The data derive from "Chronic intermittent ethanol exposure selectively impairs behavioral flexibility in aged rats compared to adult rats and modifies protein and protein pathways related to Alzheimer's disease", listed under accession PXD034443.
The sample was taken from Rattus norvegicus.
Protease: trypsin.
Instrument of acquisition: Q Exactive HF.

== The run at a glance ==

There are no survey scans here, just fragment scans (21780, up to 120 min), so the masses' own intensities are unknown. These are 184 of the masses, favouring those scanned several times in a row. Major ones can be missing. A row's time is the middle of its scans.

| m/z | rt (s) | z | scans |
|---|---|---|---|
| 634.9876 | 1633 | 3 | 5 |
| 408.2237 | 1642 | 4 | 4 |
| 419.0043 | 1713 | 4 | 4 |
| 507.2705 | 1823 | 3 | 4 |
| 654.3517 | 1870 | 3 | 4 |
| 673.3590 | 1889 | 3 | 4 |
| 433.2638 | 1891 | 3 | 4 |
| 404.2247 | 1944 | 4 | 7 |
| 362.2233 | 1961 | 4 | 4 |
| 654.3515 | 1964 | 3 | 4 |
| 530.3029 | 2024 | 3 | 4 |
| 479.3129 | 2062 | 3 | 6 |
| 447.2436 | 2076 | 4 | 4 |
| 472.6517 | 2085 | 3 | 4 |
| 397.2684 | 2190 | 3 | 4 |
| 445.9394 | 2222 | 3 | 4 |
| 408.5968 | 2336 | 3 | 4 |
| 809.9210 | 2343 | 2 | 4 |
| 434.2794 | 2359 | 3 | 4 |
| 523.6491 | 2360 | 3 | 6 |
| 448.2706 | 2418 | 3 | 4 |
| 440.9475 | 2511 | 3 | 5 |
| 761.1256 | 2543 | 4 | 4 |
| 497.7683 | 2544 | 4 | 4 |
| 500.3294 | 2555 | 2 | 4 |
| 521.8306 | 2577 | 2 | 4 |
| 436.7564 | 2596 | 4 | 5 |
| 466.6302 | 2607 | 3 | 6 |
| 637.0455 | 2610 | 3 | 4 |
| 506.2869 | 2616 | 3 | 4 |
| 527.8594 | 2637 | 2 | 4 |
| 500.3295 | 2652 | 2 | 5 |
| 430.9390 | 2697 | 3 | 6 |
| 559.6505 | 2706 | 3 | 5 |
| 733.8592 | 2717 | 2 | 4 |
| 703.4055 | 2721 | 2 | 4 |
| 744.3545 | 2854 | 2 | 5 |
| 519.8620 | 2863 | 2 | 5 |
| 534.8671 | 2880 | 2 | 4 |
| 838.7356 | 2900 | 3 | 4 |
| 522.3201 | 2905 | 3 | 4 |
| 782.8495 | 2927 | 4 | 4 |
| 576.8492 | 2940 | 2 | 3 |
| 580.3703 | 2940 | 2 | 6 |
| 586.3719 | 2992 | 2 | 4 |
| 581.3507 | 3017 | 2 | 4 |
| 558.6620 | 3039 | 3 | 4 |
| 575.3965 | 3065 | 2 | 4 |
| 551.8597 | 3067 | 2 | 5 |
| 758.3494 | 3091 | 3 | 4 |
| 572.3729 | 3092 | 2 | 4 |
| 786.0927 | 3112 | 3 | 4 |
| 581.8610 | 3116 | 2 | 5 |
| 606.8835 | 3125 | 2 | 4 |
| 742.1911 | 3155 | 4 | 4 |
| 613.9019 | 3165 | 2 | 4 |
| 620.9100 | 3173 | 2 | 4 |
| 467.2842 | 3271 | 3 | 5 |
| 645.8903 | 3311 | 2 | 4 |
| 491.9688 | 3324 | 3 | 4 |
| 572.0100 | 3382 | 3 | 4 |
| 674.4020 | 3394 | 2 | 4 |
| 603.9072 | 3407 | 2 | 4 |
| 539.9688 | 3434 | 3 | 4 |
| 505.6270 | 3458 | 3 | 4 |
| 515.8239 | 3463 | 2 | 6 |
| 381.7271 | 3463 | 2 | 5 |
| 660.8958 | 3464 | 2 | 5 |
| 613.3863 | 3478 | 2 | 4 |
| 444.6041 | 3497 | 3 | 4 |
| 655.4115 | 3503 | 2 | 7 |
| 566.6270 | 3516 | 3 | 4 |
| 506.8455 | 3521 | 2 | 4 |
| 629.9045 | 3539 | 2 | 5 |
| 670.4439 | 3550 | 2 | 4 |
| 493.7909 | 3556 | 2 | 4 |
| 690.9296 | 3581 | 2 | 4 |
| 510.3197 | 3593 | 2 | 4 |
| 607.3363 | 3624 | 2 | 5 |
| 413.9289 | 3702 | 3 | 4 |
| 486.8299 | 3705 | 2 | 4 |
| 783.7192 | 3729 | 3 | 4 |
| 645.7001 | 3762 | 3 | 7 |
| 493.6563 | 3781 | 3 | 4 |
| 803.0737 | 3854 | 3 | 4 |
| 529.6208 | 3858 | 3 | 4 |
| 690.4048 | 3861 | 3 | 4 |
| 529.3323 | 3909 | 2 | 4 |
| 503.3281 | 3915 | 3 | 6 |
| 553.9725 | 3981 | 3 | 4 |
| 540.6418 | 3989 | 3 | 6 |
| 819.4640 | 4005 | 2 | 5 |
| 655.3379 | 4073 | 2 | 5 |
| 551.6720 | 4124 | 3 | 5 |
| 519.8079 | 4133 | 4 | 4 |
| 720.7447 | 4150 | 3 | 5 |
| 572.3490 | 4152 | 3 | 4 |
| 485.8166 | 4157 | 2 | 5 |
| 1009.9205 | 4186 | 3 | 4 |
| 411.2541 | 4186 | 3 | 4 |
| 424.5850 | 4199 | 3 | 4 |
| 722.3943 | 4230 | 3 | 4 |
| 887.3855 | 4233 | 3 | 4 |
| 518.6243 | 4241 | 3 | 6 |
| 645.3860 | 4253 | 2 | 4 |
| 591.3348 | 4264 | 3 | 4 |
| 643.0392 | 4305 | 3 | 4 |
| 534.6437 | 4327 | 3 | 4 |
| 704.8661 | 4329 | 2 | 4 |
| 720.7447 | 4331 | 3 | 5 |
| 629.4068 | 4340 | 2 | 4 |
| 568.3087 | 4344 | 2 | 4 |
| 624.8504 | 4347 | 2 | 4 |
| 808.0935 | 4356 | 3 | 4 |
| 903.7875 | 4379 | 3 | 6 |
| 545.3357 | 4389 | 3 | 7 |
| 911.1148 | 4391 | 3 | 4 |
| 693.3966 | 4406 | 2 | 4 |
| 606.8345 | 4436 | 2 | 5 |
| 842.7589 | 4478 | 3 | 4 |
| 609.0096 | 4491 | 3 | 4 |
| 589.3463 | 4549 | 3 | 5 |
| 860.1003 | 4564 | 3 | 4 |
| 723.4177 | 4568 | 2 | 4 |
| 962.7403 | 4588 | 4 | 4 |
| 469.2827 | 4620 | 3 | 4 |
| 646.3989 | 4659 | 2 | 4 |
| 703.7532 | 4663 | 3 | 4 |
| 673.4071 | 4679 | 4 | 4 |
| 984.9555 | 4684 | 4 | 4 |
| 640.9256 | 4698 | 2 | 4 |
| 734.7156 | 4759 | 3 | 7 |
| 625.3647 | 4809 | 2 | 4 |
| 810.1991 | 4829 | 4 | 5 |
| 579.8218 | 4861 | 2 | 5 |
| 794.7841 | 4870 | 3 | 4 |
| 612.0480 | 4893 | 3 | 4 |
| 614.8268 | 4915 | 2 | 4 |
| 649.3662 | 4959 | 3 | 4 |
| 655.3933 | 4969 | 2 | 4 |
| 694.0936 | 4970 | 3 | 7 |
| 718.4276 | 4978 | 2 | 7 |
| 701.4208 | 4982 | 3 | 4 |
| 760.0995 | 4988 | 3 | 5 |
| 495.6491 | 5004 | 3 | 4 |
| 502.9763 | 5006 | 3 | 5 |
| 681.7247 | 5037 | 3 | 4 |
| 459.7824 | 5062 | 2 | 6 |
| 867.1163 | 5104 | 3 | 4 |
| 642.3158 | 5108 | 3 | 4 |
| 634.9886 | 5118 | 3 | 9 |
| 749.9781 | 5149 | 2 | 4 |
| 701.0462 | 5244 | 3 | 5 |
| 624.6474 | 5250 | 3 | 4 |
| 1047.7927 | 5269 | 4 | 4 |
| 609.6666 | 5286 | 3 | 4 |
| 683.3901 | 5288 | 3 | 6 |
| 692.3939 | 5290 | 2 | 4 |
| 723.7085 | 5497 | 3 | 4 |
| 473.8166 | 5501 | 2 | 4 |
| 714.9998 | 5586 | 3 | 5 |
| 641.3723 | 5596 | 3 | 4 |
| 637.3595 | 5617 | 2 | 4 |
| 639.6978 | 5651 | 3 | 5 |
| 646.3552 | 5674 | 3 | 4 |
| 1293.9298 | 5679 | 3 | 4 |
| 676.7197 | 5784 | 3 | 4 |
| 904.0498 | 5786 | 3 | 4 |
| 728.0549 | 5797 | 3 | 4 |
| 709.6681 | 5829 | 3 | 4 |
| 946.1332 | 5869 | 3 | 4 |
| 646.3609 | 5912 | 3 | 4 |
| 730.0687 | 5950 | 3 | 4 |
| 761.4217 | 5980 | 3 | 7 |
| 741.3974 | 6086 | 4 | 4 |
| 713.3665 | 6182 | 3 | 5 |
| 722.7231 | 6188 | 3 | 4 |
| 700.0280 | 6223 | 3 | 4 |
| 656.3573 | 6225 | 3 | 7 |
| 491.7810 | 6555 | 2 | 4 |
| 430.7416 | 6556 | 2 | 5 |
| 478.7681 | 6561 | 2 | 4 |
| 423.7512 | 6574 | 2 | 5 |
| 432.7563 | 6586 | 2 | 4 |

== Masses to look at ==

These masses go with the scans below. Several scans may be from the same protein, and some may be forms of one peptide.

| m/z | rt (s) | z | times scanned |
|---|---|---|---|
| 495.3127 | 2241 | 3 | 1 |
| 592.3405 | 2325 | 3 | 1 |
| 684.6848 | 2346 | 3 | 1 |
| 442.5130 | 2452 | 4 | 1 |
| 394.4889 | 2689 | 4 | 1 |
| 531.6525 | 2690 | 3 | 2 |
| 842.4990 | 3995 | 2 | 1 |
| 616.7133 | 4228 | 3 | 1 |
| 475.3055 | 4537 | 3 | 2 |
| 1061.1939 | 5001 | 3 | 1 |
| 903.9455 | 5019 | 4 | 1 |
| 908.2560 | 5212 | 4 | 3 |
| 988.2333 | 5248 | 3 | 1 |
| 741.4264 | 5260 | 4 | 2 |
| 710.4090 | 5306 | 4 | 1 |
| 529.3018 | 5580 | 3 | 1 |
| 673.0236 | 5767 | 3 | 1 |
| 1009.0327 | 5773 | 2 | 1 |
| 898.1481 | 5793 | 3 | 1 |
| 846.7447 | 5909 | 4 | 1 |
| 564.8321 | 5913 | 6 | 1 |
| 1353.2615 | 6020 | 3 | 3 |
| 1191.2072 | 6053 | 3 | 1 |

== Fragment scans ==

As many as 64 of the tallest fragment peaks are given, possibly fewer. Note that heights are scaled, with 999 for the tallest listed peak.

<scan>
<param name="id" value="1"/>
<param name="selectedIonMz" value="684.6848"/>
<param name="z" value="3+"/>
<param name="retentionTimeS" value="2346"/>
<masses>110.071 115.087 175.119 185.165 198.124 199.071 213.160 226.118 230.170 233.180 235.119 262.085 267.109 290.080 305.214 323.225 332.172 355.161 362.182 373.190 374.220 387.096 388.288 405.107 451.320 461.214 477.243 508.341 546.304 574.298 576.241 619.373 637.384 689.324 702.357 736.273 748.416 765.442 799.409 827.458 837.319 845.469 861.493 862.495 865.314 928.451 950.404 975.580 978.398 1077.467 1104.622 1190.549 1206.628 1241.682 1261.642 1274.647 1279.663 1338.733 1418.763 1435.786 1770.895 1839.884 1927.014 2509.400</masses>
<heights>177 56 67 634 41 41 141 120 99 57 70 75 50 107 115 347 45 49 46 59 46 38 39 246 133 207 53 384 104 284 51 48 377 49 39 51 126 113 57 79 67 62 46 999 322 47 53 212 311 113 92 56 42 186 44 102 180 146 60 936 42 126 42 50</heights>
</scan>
ID: LVC[+57.0215]EDPPHELPQEGK[+304.2071]
How sure: firm, 99%
Other candidates: none
Source protein: cGMP-dependent 3',5'-cyclic phosphodiesterase (Pde2a, Q01062)
Peak labels: H immonium = 110.071, a2 = 185.165, int PQ-CO = 198.124, b2 = 213.160, int PQ = 226.118, int PH = 235.119, int C[+57.0215]E-CO = 262.085, int HE = 267.109, int C[+57.0215]E = 290.080, whole tag = 305.214, int PPH = 332.172, int PQE = 355.161, b3 = 373.190, y4-H2O++ = 374.220, int C[+57.0215]ED-H2O = 387.096, int C[+57.0215]ED = 405.107, y1 = 451.320, int PPHE = 461.214, int PHEL = 477.243, y2 = 508.341, int PPHEL = 574.298, y3-H2O = 619.373, y3 = 637.384, int PHELPQ = 702.357, y4-NH3 = 748.416, y4 = 765.442, y5-NH3 = 845.469, y5 = 862.495, y6 = 975.580, b9 = 1077.467, y7 = 1104.622, b10 = 1190.549, y8 = 1241.682, y9 = 1338.733, y10-NH3 = 1418.763, y10 = 1435.786, y13 = 1839.884

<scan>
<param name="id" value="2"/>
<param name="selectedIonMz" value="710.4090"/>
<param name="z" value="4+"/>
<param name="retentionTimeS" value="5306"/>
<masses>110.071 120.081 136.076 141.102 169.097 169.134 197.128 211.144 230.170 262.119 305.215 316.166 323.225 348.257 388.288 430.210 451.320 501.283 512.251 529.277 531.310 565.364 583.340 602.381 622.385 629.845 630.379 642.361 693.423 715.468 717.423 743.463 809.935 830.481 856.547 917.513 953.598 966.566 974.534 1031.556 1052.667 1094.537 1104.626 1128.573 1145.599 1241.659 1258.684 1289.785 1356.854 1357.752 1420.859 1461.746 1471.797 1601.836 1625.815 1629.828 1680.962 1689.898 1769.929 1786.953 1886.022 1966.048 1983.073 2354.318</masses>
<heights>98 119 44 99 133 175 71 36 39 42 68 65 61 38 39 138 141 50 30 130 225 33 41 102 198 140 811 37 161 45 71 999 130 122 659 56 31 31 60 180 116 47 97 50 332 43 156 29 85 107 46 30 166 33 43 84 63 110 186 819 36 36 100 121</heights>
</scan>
ID: [+304.2071]-PEVILPVPAFNVINGGSHAGNK[+304.2071]
How sure: firm, 99%
Other candidates: none
Source protein: Alpha-enolase (Eno1, P04764)
Peak labels: H immonium = 110.071, F immonium = 120.081, int PA-CO = 141.102, int PA = 169.097, int PV-CO = 169.134, int PV = 197.128, int LP = 211.144, int FN = 262.119, whole tag = 305.215, int PAF = 316.166, int PAFN = 430.210, y1 = 451.320, int PAFNV = 529.277, b2 = 531.310, y2 = 565.364, a3 = 602.381, y3 = 622.385, y10++ = 629.845, b3 = 630.379, int PAFNVI = 642.361, y4 = 693.423, a4 = 715.468, b4 = 743.463, y13++ = 809.935, y5 = 830.481, b5 = 856.547, y6 = 917.513, b6 = 953.598, y7 = 974.534, y8 = 1031.556, b7 = 1052.667, y9-NH3 = 1128.573, y9 = 1145.599, y10-NH3 = 1241.659, y10 = 1258.684, y11 = 1357.752, y12 = 1471.797, y13-NH3 = 1601.836, y14 = 1689.898, y15-NH3 = 1769.929, y15 = 1786.953, y16 = 1886.022, y17-NH3 = 1966.048, y17 = 1983.073

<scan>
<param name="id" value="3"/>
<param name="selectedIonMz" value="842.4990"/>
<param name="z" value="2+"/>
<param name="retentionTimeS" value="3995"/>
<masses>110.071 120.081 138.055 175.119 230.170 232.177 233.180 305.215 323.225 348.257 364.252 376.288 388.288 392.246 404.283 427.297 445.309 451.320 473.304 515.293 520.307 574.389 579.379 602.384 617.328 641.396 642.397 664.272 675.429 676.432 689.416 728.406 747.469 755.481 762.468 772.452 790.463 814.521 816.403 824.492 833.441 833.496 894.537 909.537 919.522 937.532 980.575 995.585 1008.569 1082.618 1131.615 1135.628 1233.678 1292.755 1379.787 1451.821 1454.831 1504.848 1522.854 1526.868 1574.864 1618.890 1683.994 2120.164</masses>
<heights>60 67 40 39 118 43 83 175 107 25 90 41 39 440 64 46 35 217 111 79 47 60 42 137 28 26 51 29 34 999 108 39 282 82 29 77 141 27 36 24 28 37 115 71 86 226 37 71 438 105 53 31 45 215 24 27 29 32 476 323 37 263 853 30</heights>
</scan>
ID: [+304.2071]-SPLSTFAPQK[+304.2071]
How sure: firm, 99%
Other candidates: none
Source protein: Protocadherin 9 (Pcdh9, A0A8I5ZK96)
Peak labels: F immonium = 120.081, whole tag = 305.215, a1 = 364.252, b1 = 392.246, y1 = 451.320, a3 = 574.389, y2 = 579.379, b3 = 602.384, int PLSTFA = 617.328, y3 = 676.432, b4 = 689.416, y4 = 747.469, a5 = 762.468, b5-H2O = 772.452, b5 = 790.463, precursor-H2O++ = 833.496, y5 = 894.537, a6 = 909.537, b6-H2O = 919.522, b6 = 937.532, a7 = 980.575, y6 = 995.585, b7 = 1008.569, y7 = 1082.618, b9 = 1233.678, y9 = 1292.755, precursor = 1683.994

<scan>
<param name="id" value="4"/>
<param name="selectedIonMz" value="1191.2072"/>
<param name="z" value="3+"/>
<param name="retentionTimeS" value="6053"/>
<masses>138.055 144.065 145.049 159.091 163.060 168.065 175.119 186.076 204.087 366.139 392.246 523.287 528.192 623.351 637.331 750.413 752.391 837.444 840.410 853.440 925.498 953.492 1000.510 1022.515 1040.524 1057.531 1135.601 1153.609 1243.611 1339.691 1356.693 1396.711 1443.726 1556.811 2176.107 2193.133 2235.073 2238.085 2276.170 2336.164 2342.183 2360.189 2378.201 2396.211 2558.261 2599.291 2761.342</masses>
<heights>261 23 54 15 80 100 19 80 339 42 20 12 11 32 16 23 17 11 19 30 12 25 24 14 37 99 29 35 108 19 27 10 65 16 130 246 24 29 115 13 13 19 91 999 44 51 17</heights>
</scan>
ID: [+304.2071]-SMN[+1378.4757]ISIWGFTESFLTR
How sure: good, 90%
Other candidates: none
Source protein: Sortilin (Sort1, O54861)
Peak labels: HexNAc fragment oxonium = 138.055, HexNAc fragment oxonium = 144.065, W immonium = 159.091, HexNAc-2H2O oxonium = 168.065, y1 = 175.119, HexNAc-H2O oxonium = 186.076, HexNAc oxonium = 204.087, HexHexNAc oxonium = 366.139, b1 = 392.246, b2 = 523.287, Hex2HexNAc oxonium = 528.192, y5 = 623.351, b3 = 637.331, b4 = 750.413, y6 = 752.391, b5 = 837.444, y7 = 853.440, y8 = 1000.510, y9 = 1057.531, y10 = 1243.611, y11 = 1356.693, y12 = 1443.726, y13 = 1556.811, Y0 = 2193.133, Y1 = 2396.211, Y2 = 2599.291, Y3 = 2761.342

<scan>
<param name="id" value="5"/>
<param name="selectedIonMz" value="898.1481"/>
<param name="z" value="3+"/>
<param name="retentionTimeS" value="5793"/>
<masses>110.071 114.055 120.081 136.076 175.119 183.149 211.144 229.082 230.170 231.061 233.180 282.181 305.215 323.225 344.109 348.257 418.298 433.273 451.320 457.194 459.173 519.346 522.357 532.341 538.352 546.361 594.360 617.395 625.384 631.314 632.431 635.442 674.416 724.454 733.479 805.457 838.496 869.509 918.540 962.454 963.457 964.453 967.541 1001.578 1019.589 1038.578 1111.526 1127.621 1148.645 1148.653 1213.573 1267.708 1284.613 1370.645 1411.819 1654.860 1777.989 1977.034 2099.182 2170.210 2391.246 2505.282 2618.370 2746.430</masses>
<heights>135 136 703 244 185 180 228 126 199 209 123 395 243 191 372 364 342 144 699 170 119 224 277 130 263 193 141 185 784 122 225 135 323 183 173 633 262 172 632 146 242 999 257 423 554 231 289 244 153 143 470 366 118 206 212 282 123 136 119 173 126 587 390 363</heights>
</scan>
ID: [+304.2071]-QLAGMITFTC[+57.0215]NLAENVSSK[+304.2071]
How sure: firm, 99%
Other candidates: none
Source protein: Conserved oligomeric Golgi complex subunit 4 (Cog4, A6IZ72)
Peak labels: F immonium = 120.081, whole tag = 305.215, b1 = 433.273, y1 = 451.320, y2 = 538.352, b2 = 546.361, b3 = 617.395, y3 = 625.384, b4 = 674.416, y4 = 724.454, b5 = 805.457, y5 = 838.496, b6 = 918.540, y6 = 967.541, b7-H2O = 1001.578, b7 = 1019.589, y7 = 1038.578, b8-H2O = 1148.645, b9 = 1267.708, b12 = 1654.860

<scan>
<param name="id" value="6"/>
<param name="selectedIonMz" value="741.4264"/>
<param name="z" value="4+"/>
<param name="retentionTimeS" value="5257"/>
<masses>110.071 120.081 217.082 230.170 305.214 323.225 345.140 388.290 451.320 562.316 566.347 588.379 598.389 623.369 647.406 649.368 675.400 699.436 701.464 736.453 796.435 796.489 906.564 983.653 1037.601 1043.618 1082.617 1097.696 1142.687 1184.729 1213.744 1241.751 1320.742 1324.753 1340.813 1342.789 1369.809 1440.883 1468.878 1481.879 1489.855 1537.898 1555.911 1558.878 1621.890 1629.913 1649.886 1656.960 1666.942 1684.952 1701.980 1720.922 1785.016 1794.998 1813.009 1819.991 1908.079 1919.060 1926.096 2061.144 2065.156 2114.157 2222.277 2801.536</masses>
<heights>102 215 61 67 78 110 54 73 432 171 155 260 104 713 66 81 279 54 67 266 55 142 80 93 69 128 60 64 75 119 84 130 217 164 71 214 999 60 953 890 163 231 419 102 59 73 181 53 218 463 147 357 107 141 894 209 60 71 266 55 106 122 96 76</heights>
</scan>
ID: [+304.2071]-K[+304.2071]FVGGSGQVSEQIMGLLGDK[+304.2071]
How sure: firm, 99%
Other candidates: none
Source protein: Amine oxidase [flavin-containing] A (Maoa, P21396)
Peak labels: F immonium = 120.081, int SE = 217.082, whole tag = 305.214, int SEQ = 345.140, y1 = 451.320, y2 = 566.347, y3 = 623.369, y4 = 736.453, y6 = 906.564, b3 = 983.653, y7 = 1037.601, b5 = 1097.696, b6 = 1184.729, b7 = 1241.751, b8 = 1369.809, a9 = 1440.883, b9 = 1468.878, b10-H2O = 1537.898, b10 = 1555.911, a11 = 1656.960, b11-H2O = 1666.942, b11 = 1684.952, a12 = 1785.016, b12-H2O = 1794.998, b12 = 1813.009, b13-H2O = 1908.079, b13 = 1926.096, b15 = 2114.157

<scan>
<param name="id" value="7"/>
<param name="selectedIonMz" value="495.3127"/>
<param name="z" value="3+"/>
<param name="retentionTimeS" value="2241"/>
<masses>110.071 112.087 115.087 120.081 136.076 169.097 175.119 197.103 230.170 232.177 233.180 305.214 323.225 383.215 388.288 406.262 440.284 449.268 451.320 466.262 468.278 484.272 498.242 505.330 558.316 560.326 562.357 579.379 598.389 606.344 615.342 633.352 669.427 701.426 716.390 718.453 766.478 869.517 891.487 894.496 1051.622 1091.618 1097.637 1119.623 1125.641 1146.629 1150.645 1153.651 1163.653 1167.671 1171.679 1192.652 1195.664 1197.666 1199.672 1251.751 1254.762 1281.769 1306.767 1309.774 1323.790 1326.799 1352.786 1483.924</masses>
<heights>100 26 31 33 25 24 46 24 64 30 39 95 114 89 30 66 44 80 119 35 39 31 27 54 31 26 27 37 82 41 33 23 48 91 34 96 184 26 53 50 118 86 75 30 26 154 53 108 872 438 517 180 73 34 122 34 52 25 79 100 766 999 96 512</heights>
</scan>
ID: [+304.2071]-TVGRPAFK[+304.2071]
How sure: good, 90%
Other candidates: none
Source protein: Cation-independent mannose-6-phosphate receptor (Igf2r, G3V824)
Peak labels: R-NH3 immonium = 112.087, F immonium = 120.081, whole tag = 305.214, b1 = 406.262, y1 = 451.320, b2 = 505.330, b3 = 562.357, y2 = 598.389, y3 = 669.427, b4-NH3 = 701.426, b4 = 718.453, y4 = 766.478, b6-NH3 = 869.517, precursor = 1483.924

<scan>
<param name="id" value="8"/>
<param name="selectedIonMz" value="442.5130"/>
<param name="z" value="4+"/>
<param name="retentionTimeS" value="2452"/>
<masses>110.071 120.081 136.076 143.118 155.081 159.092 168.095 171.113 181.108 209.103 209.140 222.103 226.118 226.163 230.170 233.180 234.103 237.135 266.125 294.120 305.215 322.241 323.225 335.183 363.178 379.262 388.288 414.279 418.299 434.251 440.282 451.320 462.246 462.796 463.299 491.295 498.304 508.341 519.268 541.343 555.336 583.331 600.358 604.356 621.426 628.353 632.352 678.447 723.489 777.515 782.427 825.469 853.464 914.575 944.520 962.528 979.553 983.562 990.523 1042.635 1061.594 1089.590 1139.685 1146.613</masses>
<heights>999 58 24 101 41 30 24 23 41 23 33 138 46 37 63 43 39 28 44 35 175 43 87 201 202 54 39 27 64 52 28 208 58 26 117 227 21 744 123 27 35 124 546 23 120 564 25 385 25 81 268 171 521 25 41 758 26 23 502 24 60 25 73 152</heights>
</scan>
ID: [+304.2071]-WHPGAHVGLGK[+304.2071]
How sure: firm, 99%
Other candidates: none
Source protein: Large ribosomal subunit protein bL27m (Mrpl27, A6HI62)
Peak labels: H immonium = 110.071, int GL-CO = 143.118, int PG = 155.081, W immonium = 159.092, int GL = 171.113, int AH-CO = 181.108, int AH = 209.103, int HV-CO = 209.140, int PGA = 226.118, y1++ = 226.163, int HV = 237.135, int GAH = 266.125, whole tag = 305.215, int HPGA = 363.178, y1 = 451.320, int PGAHV = 462.246, a1 = 463.299, b1 = 491.295, y2 = 508.341, int PGAHVG = 519.268, a2 = 600.358, y3 = 621.426, b2 = 628.353, y4 = 678.447, y5 = 777.515, b4 = 782.427, a5 = 825.469, b5 = 853.464, y6 = 914.575, a6 = 962.528, b6 = 990.523, y8 = 1042.635, a7 = 1061.594, b7 = 1089.590, y9 = 1139.685, b8 = 1146.613

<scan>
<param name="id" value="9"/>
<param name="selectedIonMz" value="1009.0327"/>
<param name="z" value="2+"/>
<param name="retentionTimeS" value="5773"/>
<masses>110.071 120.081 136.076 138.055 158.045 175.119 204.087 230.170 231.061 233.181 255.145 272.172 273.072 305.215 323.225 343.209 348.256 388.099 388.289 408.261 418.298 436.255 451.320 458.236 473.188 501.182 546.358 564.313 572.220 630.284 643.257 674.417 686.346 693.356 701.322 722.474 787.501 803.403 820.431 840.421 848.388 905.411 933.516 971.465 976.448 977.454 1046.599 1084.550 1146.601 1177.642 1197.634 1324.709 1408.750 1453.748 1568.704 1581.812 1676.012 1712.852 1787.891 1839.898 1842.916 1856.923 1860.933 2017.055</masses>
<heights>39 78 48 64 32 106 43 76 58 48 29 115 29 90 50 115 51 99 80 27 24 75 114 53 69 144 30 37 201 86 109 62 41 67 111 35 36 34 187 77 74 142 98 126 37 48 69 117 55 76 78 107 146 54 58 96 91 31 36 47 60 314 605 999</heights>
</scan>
ID: [+304.2071]-MQEFMILPVGASSFR
How sure: firm, 99%
Other candidates: none
Source protein: Alpha-enolase (Eno1, P04764)
Peak labels: F immonium = 120.081, y1 = 175.119, whole tag = 305.215, a1 = 408.261, b1 = 436.255, b2 = 564.313, b3 = 693.356, y8-NH3 = 803.403, y8 = 820.431, b4 = 840.421, y9 = 933.516, b5 = 971.465, y10 = 1046.599, b6 = 1084.550, y11 = 1177.642, b7 = 1197.634, y12 = 1324.709, y13 = 1453.748, y14 = 1581.812, precursor = 2017.055

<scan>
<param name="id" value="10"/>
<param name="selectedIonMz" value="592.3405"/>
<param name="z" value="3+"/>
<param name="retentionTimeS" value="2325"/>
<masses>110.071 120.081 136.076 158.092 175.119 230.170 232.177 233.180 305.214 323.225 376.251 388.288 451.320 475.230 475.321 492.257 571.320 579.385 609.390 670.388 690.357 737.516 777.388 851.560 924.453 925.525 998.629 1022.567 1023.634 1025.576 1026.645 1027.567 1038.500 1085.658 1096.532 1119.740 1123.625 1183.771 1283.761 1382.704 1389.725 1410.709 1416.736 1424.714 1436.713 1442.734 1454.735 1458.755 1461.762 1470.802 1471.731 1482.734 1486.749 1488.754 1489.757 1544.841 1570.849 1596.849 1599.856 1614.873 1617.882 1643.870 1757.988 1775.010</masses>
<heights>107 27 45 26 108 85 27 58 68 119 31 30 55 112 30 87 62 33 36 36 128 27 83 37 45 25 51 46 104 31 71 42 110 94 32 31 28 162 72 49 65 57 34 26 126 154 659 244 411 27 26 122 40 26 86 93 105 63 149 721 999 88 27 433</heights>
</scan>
ID: [+304.2071]-K[+304.2071]NFSPTPGYR
How sure: good, 90%
Other candidates: none
Source protein: LIM domain 7 (Lmo7, A0ABK0LP56)
Peak labels: F immonium = 120.081, Y immonium = 136.076, y1-NH3 = 158.092, y1 = 175.119, whole tag = 305.214, y4-NH3 = 475.230, y4 = 492.257, y6 = 690.357, b1 = 737.516, y7 = 777.388, b2 = 851.560, y8 = 924.453, b3 = 998.629, y9 = 1038.500, b4 = 1085.658, b6 = 1283.761, precursor = 1775.010

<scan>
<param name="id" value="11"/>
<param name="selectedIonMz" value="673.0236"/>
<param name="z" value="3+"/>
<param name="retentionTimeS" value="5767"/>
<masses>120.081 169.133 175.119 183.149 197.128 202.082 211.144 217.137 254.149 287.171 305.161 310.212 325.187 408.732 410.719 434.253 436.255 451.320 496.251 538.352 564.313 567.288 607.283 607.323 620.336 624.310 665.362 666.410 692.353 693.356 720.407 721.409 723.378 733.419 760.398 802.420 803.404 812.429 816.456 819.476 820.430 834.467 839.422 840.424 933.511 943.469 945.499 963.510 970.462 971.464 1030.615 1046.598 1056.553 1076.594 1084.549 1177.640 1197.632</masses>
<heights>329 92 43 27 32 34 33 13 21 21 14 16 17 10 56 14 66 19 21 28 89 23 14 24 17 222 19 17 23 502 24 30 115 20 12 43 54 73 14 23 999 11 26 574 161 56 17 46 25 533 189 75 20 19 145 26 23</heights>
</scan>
The same neutral mass as scan 9, at another charge and at about the same time. Recurring here: that scan's b5, b6, b7, y1, y8, y9, y10 and y11.
ID: [+304.2071]-MQEFMILPVGASSFR
How sure: firm, 99%
Other candidates: none
Source protein: Alpha-enolase (Eno1, P04764)
Peak labels: F immonium = 120.081, int PV-CO = 169.133, y1 = 175.119, int LP-CO = 183.149, int PV = 197.128, int LP = 211.144, int PVG = 254.149, y2-NH3 = 305.161, int LPV = 310.212, int PVGA = 325.187, y8++ = 410.719, b1 = 436.255, y4 = 496.251, b2 = 564.313, y5 = 567.288, y6-NH3 = 607.283, y6 = 624.310, a3 = 665.362, b3 = 693.356, y7 = 723.378, y8-H2O = 802.420, y8-NH3 = 803.404, a4 = 812.429, y8 = 820.430, b4 = 840.424, y9 = 933.511, a5 = 943.469, b5 = 971.464, y10 = 1046.598, a6 = 1056.553, b6 = 1084.549, y11 = 1177.640, b7 = 1197.632
Another precursor seems to contribute: [+304.2071]-EWLTELFQQSK[+304.2071]/3 at m/z 673.05, with y1 = 451.320, y2 = 538.352, b2 = 620.336, y3 = 666.410, b3 = 733.419, b4 = 834.467, b5 = 963.510, b6 = 1076.594

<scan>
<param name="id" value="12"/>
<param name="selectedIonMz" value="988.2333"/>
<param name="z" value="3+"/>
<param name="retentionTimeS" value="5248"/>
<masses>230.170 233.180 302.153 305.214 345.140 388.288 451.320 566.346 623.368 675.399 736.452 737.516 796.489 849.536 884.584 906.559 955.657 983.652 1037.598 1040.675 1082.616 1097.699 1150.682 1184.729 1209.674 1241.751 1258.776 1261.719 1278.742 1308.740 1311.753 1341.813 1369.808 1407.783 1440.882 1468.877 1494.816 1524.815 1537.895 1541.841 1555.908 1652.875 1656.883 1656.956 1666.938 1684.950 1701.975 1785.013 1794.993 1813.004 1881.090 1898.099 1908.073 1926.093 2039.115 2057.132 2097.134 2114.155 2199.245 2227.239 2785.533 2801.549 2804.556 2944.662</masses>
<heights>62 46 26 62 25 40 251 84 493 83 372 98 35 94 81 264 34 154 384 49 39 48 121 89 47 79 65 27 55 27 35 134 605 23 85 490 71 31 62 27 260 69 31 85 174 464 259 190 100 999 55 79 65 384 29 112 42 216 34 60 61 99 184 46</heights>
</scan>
The same neutral mass as scan 6, in a different charge state and at about the same time. Shared peaks include that scan's b13, b15, y1, y2, y3, y4, y6 and y7.
ID: [+304.2071]-K[+304.2071]FVGGSGQVSEQIMGLLGDK[+304.2071]
How sure: firm, 99%
Other candidates: none
Source protein: Amine oxidase [flavin-containing] A (Maoa, P21396)
Peak labels: int IMG = 302.153, whole tag = 305.214, int SEQ = 345.140, y1 = 451.320, y2 = 566.346, y3 = 623.368, y4 = 736.452, b1 = 737.516, y5 = 849.536, b2 = 884.584, y6 = 906.559, a3 = 955.657, b3 = 983.652, y7 = 1037.598, b4 = 1040.675, b5 = 1097.699, y8 = 1150.682, b6 = 1184.729, b7 = 1241.751, y9-NH3 = 1261.719, y9 = 1278.742, a8 = 1341.813, b8 = 1369.808, y10 = 1407.783, a9 = 1440.882, b9 = 1468.877, y11 = 1494.816, b10-H2O = 1537.895, b10 = 1555.908, a11 = 1656.956, b11-H2O = 1666.938, b11 = 1684.950, a12 = 1785.013, b12-H2O = 1794.993, b12 = 1813.004, a13 = 1898.099, b13-H2O = 1908.073, b13 = 1926.093, b14-H2O = 2039.115, b14 = 2057.132, b15-NH3 = 2097.134, b15 = 2114.155, a16 = 2199.245, b16 = 2227.239

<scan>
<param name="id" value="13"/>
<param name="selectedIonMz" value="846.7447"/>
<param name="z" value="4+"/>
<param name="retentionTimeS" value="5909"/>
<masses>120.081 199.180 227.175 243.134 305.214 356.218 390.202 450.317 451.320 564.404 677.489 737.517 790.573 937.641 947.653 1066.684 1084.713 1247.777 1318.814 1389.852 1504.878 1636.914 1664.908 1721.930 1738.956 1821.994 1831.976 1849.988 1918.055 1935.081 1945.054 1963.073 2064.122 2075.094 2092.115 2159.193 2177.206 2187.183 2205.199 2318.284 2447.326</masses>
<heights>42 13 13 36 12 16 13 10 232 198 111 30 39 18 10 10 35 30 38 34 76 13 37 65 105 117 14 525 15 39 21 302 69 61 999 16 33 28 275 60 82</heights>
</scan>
ID: [+304.2071]-K[+304.2071]PLHYAADC[+57.0215]GQLEILEFLLLK[+304.2071]
How sure: firm, 99%
Other candidates: none
Source protein: Myotrophin (Mtpn, P62775)
Peak labels: F immonium = 120.081, int IL-CO = 199.180, int IL = 227.175, int LE = 243.134, whole tag = 305.214, int LEI = 356.218, int LEF = 390.202, y1 = 451.320, y2 = 564.404, y3 = 677.489, b1 = 737.517, y4 = 790.573, y5 = 937.641, b3 = 947.653, y6 = 1066.684, b4 = 1084.713, b5 = 1247.777, b6 = 1318.814, b7 = 1389.852, b8 = 1504.878, a9 = 1636.914, b9 = 1664.908, b10 = 1721.930, a11 = 1821.994, b11-H2O = 1831.976, b11 = 1849.988, a12 = 1935.081, b12-H2O = 1945.054, b12 = 1963.073, a13 = 2064.122, b13-NH3 = 2075.094, b13 = 2092.115, a14 = 2177.206, b14-H2O = 2187.183, b14 = 2205.199, b15 = 2318.284, b16 = 2447.326

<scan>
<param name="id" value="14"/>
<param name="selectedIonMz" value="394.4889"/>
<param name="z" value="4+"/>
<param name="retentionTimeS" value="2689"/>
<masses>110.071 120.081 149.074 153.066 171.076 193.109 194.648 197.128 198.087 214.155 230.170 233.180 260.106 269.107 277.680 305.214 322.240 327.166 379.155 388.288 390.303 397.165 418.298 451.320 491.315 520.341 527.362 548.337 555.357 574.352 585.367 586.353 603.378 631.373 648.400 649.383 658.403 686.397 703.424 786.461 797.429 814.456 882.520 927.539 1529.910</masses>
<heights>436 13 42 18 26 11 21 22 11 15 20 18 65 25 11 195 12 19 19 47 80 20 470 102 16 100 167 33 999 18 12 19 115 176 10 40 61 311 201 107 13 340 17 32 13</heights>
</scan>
ID: [+304.2071]-LHMQLQS[-18.0106]K[+304.2071]
How sure: good, 90%
Other candidates: none
Source protein: Beta-soluble NSF attachment protein (Napb, P85969)
Peak labels: H immonium = 110.071, int QS[-18.0106] = 198.087, int MQ = 260.106, int HM = 269.107, whole tag = 305.214, a1 = 390.303, int HMQ = 397.165, b1 = 418.298, y1 = 451.320, y2 = 520.341, a2 = 527.362, b2 = 555.357, y3-NH3 = 631.373, y3 = 648.400, a3 = 658.403, b3 = 686.397, a4 = 786.461, b4-NH3 = 797.429, b4 = 814.456, b5 = 927.539

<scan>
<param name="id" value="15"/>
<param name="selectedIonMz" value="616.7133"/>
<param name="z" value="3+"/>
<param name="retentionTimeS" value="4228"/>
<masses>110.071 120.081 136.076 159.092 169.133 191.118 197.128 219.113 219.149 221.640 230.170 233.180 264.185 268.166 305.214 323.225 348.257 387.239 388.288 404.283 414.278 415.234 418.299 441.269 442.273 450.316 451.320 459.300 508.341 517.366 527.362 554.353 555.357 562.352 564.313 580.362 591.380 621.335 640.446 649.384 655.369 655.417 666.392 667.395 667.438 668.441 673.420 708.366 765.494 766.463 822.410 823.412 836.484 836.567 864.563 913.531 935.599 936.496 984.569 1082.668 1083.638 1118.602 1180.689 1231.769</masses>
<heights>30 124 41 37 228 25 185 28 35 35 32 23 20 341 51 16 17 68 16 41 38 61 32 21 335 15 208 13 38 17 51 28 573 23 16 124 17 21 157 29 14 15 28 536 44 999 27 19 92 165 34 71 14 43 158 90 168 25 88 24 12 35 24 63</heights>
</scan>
ID: [+304.2071]-HLIPVAFVSEK[+304.2071]
How sure: firm, 99%
Other candidates: none
Source protein: Adherens junction-associated protein 1 (Ajap1, Q4W8E7)
Peak labels: H immonium = 110.071, F immonium = 120.081, int PV-CO = 169.133, int AF-CO = 191.118, int PV = 197.128, int AF = 219.113, b1++ = 221.640, int PVA = 268.166, whole tag = 305.214, a1 = 414.278, int PVAF = 415.234, b1 = 442.273, y1 = 451.320, b6-H2O++ = 459.300, a2 = 527.362, b2 = 555.357, y2-H2O = 562.352, y2 = 580.362, a3 = 640.446, y3-H2O = 649.384, y3 = 667.395, b3 = 668.441, b4 = 765.494, y4 = 766.463, a5 = 836.567, b5 = 864.563, y5 = 913.531, b6 = 935.599, y6 = 984.569, b7 = 1082.668, y7 = 1083.638, y8 = 1180.689

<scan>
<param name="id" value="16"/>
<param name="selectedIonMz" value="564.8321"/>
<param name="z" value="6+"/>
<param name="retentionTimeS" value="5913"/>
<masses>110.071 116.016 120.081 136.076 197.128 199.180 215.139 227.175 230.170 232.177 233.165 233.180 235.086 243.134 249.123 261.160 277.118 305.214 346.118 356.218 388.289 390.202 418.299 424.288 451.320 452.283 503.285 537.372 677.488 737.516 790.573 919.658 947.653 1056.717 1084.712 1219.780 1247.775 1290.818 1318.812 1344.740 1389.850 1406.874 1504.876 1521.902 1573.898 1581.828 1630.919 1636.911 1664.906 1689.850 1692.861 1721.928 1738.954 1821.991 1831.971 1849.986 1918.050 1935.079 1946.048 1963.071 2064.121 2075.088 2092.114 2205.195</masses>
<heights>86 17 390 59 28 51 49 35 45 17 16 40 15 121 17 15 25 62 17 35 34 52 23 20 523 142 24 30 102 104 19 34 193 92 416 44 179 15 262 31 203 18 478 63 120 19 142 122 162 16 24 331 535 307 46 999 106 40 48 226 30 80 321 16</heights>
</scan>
The same neutral mass as scan 13, in a different charge state and at about the same time. The peaks in common include scan 13's b10, b11, b12, b13, b14, y1, y3 and y4.
ID: [+304.2071]-K[+304.2071]PLHYAADC[+57.0215]GQLEILEFLLLK[+304.2071]
How sure: firm, 99%
Other candidates: none
Source protein: Myotrophin (Mtpn, P62775)
Peak labels: H immonium = 110.071, F immonium = 120.081, Y immonium = 136.076, int IL-CO = 199.180, int LE-CO = 215.139, int IL = 227.175, int FL-CO = 233.165, int LE = 243.134, int EF-CO = 249.123, int FL = 261.160, int EF = 277.118, whole tag = 305.214, int C[+57.0215]GQ = 346.118, int LEI = 356.218, int LEF = 390.202, y1 = 451.320, int ILEF = 503.285, y3 = 677.488, b1 = 737.516, y4 = 790.573, a3 = 919.658, b3 = 947.653, a4 = 1056.717, b4 = 1084.712, a5 = 1219.780, b5 = 1247.775, a6 = 1290.818, b6 = 1318.812, b7 = 1389.850, b8 = 1504.876, a9 = 1636.911, b9 = 1664.906, b10 = 1721.928, a11 = 1821.991, b11-H2O = 1831.971, b11 = 1849.986, a12 = 1935.079, b12-NH3 = 1946.048, b12 = 1963.071, a13 = 2064.121, b13-NH3 = 2075.088, b13 = 2092.114, b14 = 2205.195

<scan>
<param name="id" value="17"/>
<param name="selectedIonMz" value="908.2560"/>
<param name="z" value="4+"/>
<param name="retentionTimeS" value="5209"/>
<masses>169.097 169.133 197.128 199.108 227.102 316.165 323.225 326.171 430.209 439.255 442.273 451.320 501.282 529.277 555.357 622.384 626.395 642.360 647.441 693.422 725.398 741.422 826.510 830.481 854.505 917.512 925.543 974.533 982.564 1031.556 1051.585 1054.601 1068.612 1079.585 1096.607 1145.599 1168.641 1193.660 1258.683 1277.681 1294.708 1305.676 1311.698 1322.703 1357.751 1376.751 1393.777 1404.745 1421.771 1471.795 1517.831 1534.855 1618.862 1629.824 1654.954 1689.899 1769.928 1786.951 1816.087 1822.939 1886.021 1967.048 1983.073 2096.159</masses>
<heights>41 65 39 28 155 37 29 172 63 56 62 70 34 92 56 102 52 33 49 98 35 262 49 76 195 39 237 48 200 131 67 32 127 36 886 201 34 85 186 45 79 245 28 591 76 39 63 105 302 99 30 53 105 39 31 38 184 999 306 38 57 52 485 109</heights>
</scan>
Compared with scan 2, the neutral mass is about 791.39 Da heavier. The peaks in common include scan 2's y9, y10, y11, y12, y14, y15, y16 and y17. Moved by the same mass: scan 2's b2 to 1322.703 (b10 here), b3 to 1421.771 (b11 here), b4 to 1534.855 (b12 here).
ID: [+304.2071]-HIADLAGNPEVILPVPAFNVINGGSHAGNK[+304.2071]
How sure: firm, 99%
Other candidates: none
Source protein: Alpha-enolase (Eno1, P04764)
Peak labels: int PA = 169.097, int PV-CO = 169.133, int PV = 197.128, int PE-CO = 199.108, int PE = 227.102, int PAF = 316.165, int PEV = 326.171, int PAFN = 430.209, int PEVI = 439.255, b1 = 442.273, y1 = 451.320, int PAFNV = 529.277, b2 = 555.357, y3 = 622.384, b3 = 626.395, int PAFNVI = 642.360, y4 = 693.422, b4 = 741.422, a5 = 826.510, y5 = 830.481, b5 = 854.505, y6 = 917.512, b6 = 925.543, y7 = 974.533, b7 = 982.564, y8 = 1031.556, a8 = 1068.612, b8-NH3 = 1079.585, b8 = 1096.607, y9 = 1145.599, b9 = 1193.660, y10 = 1258.683, a10 = 1294.708, b10-NH3 = 1305.676, b10 = 1322.703, y11 = 1357.751, a11 = 1393.777, b11-NH3 = 1404.745, b11 = 1421.771, y12 = 1471.795, b12-NH3 = 1517.831, b12 = 1534.855, y13 = 1618.862, y14 = 1689.899, y15-NH3 = 1769.928, y15 = 1786.951, y16 = 1886.021, y17 = 1983.073, y18 = 2096.159

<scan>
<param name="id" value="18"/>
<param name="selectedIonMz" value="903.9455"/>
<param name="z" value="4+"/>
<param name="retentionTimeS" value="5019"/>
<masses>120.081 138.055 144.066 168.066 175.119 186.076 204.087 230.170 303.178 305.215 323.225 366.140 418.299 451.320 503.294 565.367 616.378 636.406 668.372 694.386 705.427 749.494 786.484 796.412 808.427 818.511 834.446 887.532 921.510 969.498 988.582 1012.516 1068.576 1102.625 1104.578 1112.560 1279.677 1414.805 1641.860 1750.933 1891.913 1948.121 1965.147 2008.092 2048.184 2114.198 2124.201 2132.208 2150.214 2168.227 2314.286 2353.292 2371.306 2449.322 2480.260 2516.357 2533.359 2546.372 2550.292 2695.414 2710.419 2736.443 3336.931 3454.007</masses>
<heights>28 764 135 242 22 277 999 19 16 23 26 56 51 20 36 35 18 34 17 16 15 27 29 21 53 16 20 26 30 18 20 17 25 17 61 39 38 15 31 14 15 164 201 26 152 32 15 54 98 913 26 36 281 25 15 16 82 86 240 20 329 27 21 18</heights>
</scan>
ID: [+304.2071]-LFALNNTTGLITVQR, carrying an N-glycan of composition HexNAc5Hex3Fuc1 (+1647.613 Da) at an undetermined site
How sure: good, 90%
Other candidates: none
Source protein: Protocadherin 9 (Pcdh9, A0A8I5ZK96)
Peak labels: F immonium = 120.081, HexNAc fragment oxonium = 138.055, HexNAc fragment oxonium = 144.066, HexNAc-2H2O oxonium = 168.066, y1 = 175.119, HexNAc-H2O oxonium = 186.076, HexNAc oxonium = 204.087, y2 = 303.178, whole tag = 305.215, HexHexNAc oxonium = 366.140, b1 = 418.299, y4 = 503.294, b2 = 565.367, y5 = 616.378, b3 = 636.406, b4 = 749.494, y7 = 786.484, y8 = 887.532, y9 = 988.582, y10 = 1102.625, Y0 = 1965.147, Y1 = 2168.227, Y1+Fuc = 2314.286, Y2 = 2371.306, Y3 = 2533.359, Y4 = 2695.414

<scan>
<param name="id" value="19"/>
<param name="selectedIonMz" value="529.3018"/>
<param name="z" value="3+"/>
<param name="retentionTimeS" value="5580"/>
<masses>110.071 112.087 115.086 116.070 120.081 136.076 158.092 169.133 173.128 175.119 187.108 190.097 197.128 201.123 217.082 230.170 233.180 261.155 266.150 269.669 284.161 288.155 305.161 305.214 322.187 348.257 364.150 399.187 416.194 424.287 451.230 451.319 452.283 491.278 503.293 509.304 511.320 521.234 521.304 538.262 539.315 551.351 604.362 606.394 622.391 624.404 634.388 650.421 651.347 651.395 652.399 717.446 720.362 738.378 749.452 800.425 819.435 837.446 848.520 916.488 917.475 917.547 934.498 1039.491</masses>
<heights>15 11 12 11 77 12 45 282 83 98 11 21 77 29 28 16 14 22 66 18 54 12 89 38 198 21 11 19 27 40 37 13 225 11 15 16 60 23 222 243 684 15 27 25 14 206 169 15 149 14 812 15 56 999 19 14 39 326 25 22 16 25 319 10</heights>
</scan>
ID: [+304.2071]-FSLPVSLSEFR
How sure: firm, 99%
Other candidates: none
Source protein: GATOR complex protein NPRL3 (Nprl3, A0A8I6AV56)
Peak labels: R-NH3 immonium = 112.087, F immonium = 120.081, y1-NH3 = 158.092, int PV-CO = 169.133, int SL-CO = 173.128, y1 = 175.119, int VS = 187.108, int PV = 197.128, int SL = 201.123, int SE = 217.082, int PVS-H2O = 266.150, int PVS = 284.161, int SLS = 288.155, y2-NH3 = 305.161, whole tag = 305.214, y2 = 322.187, int SEF = 364.150, a1 = 424.287, y3 = 451.230, b1 = 452.283, a2 = 511.320, y4-NH3 = 521.234, b2-H2O = 521.304, y4 = 538.262, b2 = 539.315, a3 = 624.404, b3-H2O = 634.388, y5 = 651.347, b3 = 652.399, y6-H2O = 720.362, y6 = 738.378, b4 = 749.452, y7-H2O = 819.435, y7 = 837.446, b5 = 848.520, y8-H2O = 916.488, y8-NH3 = 917.475, b6-H2O = 917.547, y8 = 934.498

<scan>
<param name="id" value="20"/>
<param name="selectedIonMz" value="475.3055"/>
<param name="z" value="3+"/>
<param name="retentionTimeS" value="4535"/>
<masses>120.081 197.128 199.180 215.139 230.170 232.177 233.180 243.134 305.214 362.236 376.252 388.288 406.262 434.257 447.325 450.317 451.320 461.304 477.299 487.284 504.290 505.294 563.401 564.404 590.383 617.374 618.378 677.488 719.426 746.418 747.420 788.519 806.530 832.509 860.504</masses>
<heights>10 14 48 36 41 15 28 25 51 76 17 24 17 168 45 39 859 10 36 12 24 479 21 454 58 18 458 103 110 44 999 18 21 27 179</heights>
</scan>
ID: [+304.2071]-EALELLK[+304.2071]
How sure: fair, 75%
Other candidates: [+304.2071]-EALELIK[+304.2071], speculative, 10%; [+304.2071]-EAIEILK[+304.2071], speculative, 5%; [+304.2071]-EAIELIK[+304.2071], speculative, 5%
Source protein: Alpha-enolase (Eno1, P04764) (or a close relative)
Peak labels, taking the likeliest candidate: int LE-CO = 215.139, int LE = 243.134, whole tag = 305.214, a1 = 406.262, b1 = 434.257, y1 = 451.320, a2 = 477.299, b2-H2O = 487.284, b2 = 505.294, y2 = 564.404, a3 = 590.383, b3 = 618.378, y3 = 677.488, a4 = 719.426, b4 = 747.420, y4-H2O = 788.519, y4 = 806.530, a5 = 832.509, b5 = 860.504

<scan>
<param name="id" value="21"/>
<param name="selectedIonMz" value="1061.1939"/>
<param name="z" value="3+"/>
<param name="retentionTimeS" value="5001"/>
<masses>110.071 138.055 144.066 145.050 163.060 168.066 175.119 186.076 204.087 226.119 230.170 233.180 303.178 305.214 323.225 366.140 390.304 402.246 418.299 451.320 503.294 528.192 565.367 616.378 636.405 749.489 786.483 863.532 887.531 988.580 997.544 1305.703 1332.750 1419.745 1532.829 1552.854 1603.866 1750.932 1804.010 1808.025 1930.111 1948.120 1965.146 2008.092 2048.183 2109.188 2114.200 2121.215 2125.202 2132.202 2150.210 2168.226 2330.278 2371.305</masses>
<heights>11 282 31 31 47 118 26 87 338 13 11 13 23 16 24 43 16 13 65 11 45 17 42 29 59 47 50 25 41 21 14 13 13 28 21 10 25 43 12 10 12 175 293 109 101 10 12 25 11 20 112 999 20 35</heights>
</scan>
ID: [+304.2071]-LFALNNTTGLITVQR and an N-glycan of composition HexNAc2Hex5 (+1216.423 Da), position not fixed by the fragments
How sure: good, 90%
Other candidates: none
Source protein: Protocadherin 9 (Pcdh9, A0A8I5ZK96)
Peak labels: HexNAc fragment oxonium = 138.055, HexNAc fragment oxonium = 144.066, HexNAc-2H2O oxonium = 168.066, y1 = 175.119, HexNAc-H2O oxonium = 186.076, HexNAc oxonium = 204.087, y2 = 303.178, whole tag = 305.214, HexHexNAc oxonium = 366.140, a1 = 390.304, y3 = 402.246, b1 = 418.299, y4 = 503.294, Hex2HexNAc oxonium = 528.192, b2 = 565.367, y5 = 616.378, b3 = 636.405, b4 = 749.489, y7 = 786.483, b5 = 863.532, y8 = 887.531, y9 = 988.580, b10-NH3 = 1332.750, Y0 = 1965.146, Y1 = 2168.226, Y2 = 2371.305

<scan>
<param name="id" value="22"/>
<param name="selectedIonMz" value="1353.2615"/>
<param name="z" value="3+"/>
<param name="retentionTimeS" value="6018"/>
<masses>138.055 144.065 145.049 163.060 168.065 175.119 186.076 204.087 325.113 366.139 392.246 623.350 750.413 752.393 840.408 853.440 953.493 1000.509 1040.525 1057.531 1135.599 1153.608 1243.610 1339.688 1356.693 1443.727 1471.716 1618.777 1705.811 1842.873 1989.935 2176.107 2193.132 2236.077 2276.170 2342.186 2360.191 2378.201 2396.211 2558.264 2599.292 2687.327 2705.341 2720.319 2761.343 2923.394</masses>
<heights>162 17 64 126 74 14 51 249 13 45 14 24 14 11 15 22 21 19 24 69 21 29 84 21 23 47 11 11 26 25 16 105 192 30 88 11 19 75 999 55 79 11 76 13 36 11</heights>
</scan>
ID: [+304.2071]-SMN[+1864.6342]ISIWGFTESFLTR
How sure: good, 90%
Other candidates: none
Source protein: Sortilin (Sort1, O54861)
Peak labels: HexNAc fragment oxonium = 138.055, HexNAc fragment oxonium = 144.065, HexNAc-2H2O oxonium = 168.065, y1 = 175.119, HexNAc-H2O oxonium = 186.076, HexNAc oxonium = 204.087, HexHexNAc oxonium = 366.139, b1 = 392.246, y5 = 623.350, b4 = 750.413, y6 = 752.393, y7 = 853.440, y8 = 1000.509, y9 = 1057.531, y10 = 1243.610, y11 = 1356.693, y12 = 1443.727, Y0 = 2193.132, Y1 = 2396.211, Y2 = 2599.292, Y3 = 2761.343, Y4 = 2923.394

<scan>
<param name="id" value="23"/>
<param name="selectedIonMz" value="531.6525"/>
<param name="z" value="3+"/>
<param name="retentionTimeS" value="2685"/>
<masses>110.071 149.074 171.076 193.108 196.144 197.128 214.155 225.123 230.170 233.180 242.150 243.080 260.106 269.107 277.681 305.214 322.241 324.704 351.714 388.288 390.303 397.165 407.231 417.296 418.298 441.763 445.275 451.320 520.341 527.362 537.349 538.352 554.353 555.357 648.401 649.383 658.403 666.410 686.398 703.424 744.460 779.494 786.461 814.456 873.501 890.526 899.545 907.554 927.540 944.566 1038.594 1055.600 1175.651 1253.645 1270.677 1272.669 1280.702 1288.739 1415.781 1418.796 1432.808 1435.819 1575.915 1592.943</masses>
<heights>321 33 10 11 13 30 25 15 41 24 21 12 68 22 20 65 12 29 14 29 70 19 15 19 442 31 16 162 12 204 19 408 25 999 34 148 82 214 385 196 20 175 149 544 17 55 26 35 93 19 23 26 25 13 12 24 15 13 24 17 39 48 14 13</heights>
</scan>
Against scan 14, the neutral mass is about 18.01 Da heavier. Recurring here: that scan's b1, b2, b3, b4, b5 and y1. Moved by the same mass: scan 14's y2 to 538.352, y3 to 666.410.
ID: [+304.2071]-LHMQLQSK[+304.2071]
How sure: firm, 99%
Other candidates: none
Source protein: Beta-soluble NSF attachment protein (Napb, P85969)
Peak labels: H immonium = 110.071, int QL-CO = 214.155, int QL = 242.150, int MQ = 260.106, int HM = 269.107, whole tag = 305.214, y3-H2O++ = 324.704, a1 = 390.303, int HMQ = 397.165, b1 = 418.298, y5-H2O++ = 445.275, y1 = 451.320, y2-H2O = 520.341, a2 = 527.362, b2-H2O = 537.349, y2 = 538.352, b2 = 555.357, y3-H2O = 648.401, y3-NH3 = 649.383, a3 = 658.403, y3 = 666.410, b3 = 686.398, y4 = 779.494, a4 = 786.461, b4 = 814.456, y5-NH3 = 890.526, a5 = 899.545, y5 = 907.554, b5 = 927.540, y6 = 1038.594, b6 = 1055.600, y7 = 1175.651, precursor = 1592.943

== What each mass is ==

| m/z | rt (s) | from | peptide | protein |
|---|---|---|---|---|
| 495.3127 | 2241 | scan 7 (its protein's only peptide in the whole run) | [+304.2071]-TVGRPAFK[+304.2071] | Igf2r (rests on one peptide) |
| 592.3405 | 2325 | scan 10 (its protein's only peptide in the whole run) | [+304.2071]-K[+304.2071]NFSPTPGYR | Lmo7 (rests on one peptide) |
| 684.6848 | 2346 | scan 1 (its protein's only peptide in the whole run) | LVC[+57.0215]EDPPHELPQEGK[+304.2071] | Pde2a (rests on one peptide) |
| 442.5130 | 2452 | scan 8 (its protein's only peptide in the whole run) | [+304.2071]-WHPGAHVGLGK[+304.2071] | Mrpl27 (rests on one peptide) |
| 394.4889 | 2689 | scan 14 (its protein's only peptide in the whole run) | [+304.2071]-LHMQLQS[-18.0106]K[+304.2071] | Napb (rests on one peptide) |
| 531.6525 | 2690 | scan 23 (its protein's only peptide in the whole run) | [+304.2071]-LHMQLQSK[+304.2071] | Napb (rests on one peptide) |
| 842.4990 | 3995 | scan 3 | [+304.2071]-SPLSTFAPQK[+304.2071] | Pcdh9 |
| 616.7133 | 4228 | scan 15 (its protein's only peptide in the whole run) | [+304.2071]-HLIPVAFVSEK[+304.2071] | Ajap1 (rests on one peptide) |
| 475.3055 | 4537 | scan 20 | [+304.2071]-EALELLK[+304.2071] (I or L uncertain) | Eno1 (or a close relative) |
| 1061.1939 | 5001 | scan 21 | [+304.2071]-LFALNNTTGLITVQR and an N-glycan of composition HexNAc2Hex5 (+1216.423 Da), position not fixed by the fragments | Pcdh9 |
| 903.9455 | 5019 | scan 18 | [+304.2071]-LFALNNTTGLITVQR plus an N-glycan of composition HexNAc5Hex3Fuc1 (+1647.613 Da), site not determined | Pcdh9 |
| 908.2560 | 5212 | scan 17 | [+304.2071]-HIADLAGNPEVILPVPAFNVINGGSHAGNK[+304.2071] | Eno1 |
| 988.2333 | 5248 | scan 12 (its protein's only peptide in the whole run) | [+304.2071]-K[+304.2071]FVGGSGQVSEQIMGLLGDK[+304.2071] | Maoa (rests on one peptide) |
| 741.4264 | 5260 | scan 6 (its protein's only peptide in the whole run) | [+304.2071]-K[+304.2071]FVGGSGQVSEQIMGLLGDK[+304.2071] | Maoa (rests on one peptide) |
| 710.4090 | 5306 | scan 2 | [+304.2071]-PEVILPVPAFNVINGGSHAGNK[+304.2071] | Eno1 |
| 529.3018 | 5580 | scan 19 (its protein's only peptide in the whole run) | [+304.2071]-FSLPVSLSEFR | Nprl3 (rests on one peptide) |
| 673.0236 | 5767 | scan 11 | [+304.2071]-MQEFMILPVGASSFR | Eno1 |
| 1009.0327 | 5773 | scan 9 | [+304.2071]-MQEFMILPVGASSFR | Eno1 |
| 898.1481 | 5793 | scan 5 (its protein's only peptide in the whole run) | [+304.2071]-QLAGMITFTC[+57.0215]NLAENVSSK[+304.2071] | Cog4 (rests on one peptide) |
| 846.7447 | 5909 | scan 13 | [+304.2071]-K[+304.2071]PLHYAADC[+57.0215]GQLEILEFLLLK[+304.2071] | Mtpn |
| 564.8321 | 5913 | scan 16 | [+304.2071]-K[+304.2071]PLHYAADC[+57.0215]GQLEILEFLLLK[+304.2071] | Mtpn |
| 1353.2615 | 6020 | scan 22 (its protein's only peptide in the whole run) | [+304.2071]-SMN[+1864.6342]ISIWGFTESFLTR | Sort1 (rests on one peptide) |
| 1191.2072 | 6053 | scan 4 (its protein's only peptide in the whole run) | [+304.2071]-SMN[+1378.4757]ISIWGFTESFLTR | Sort1 (rests on one peptide) |

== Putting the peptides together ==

- Scans 2, 9, 11, 17 and 20: 4 peptides of Alpha-enolase (Eno1, P04764). These scans cover residues 133-162, 165-179 and 222-228 of its 434 residues. 1 of the peptides could also come from a close relative.
- Scans 3, 18 and 21: 2 peptides of Protocadherin 9 (Pcdh9, A0A8I5ZK96). These scans cover residues 302-316 and 1156-1165 of its 1237 residues.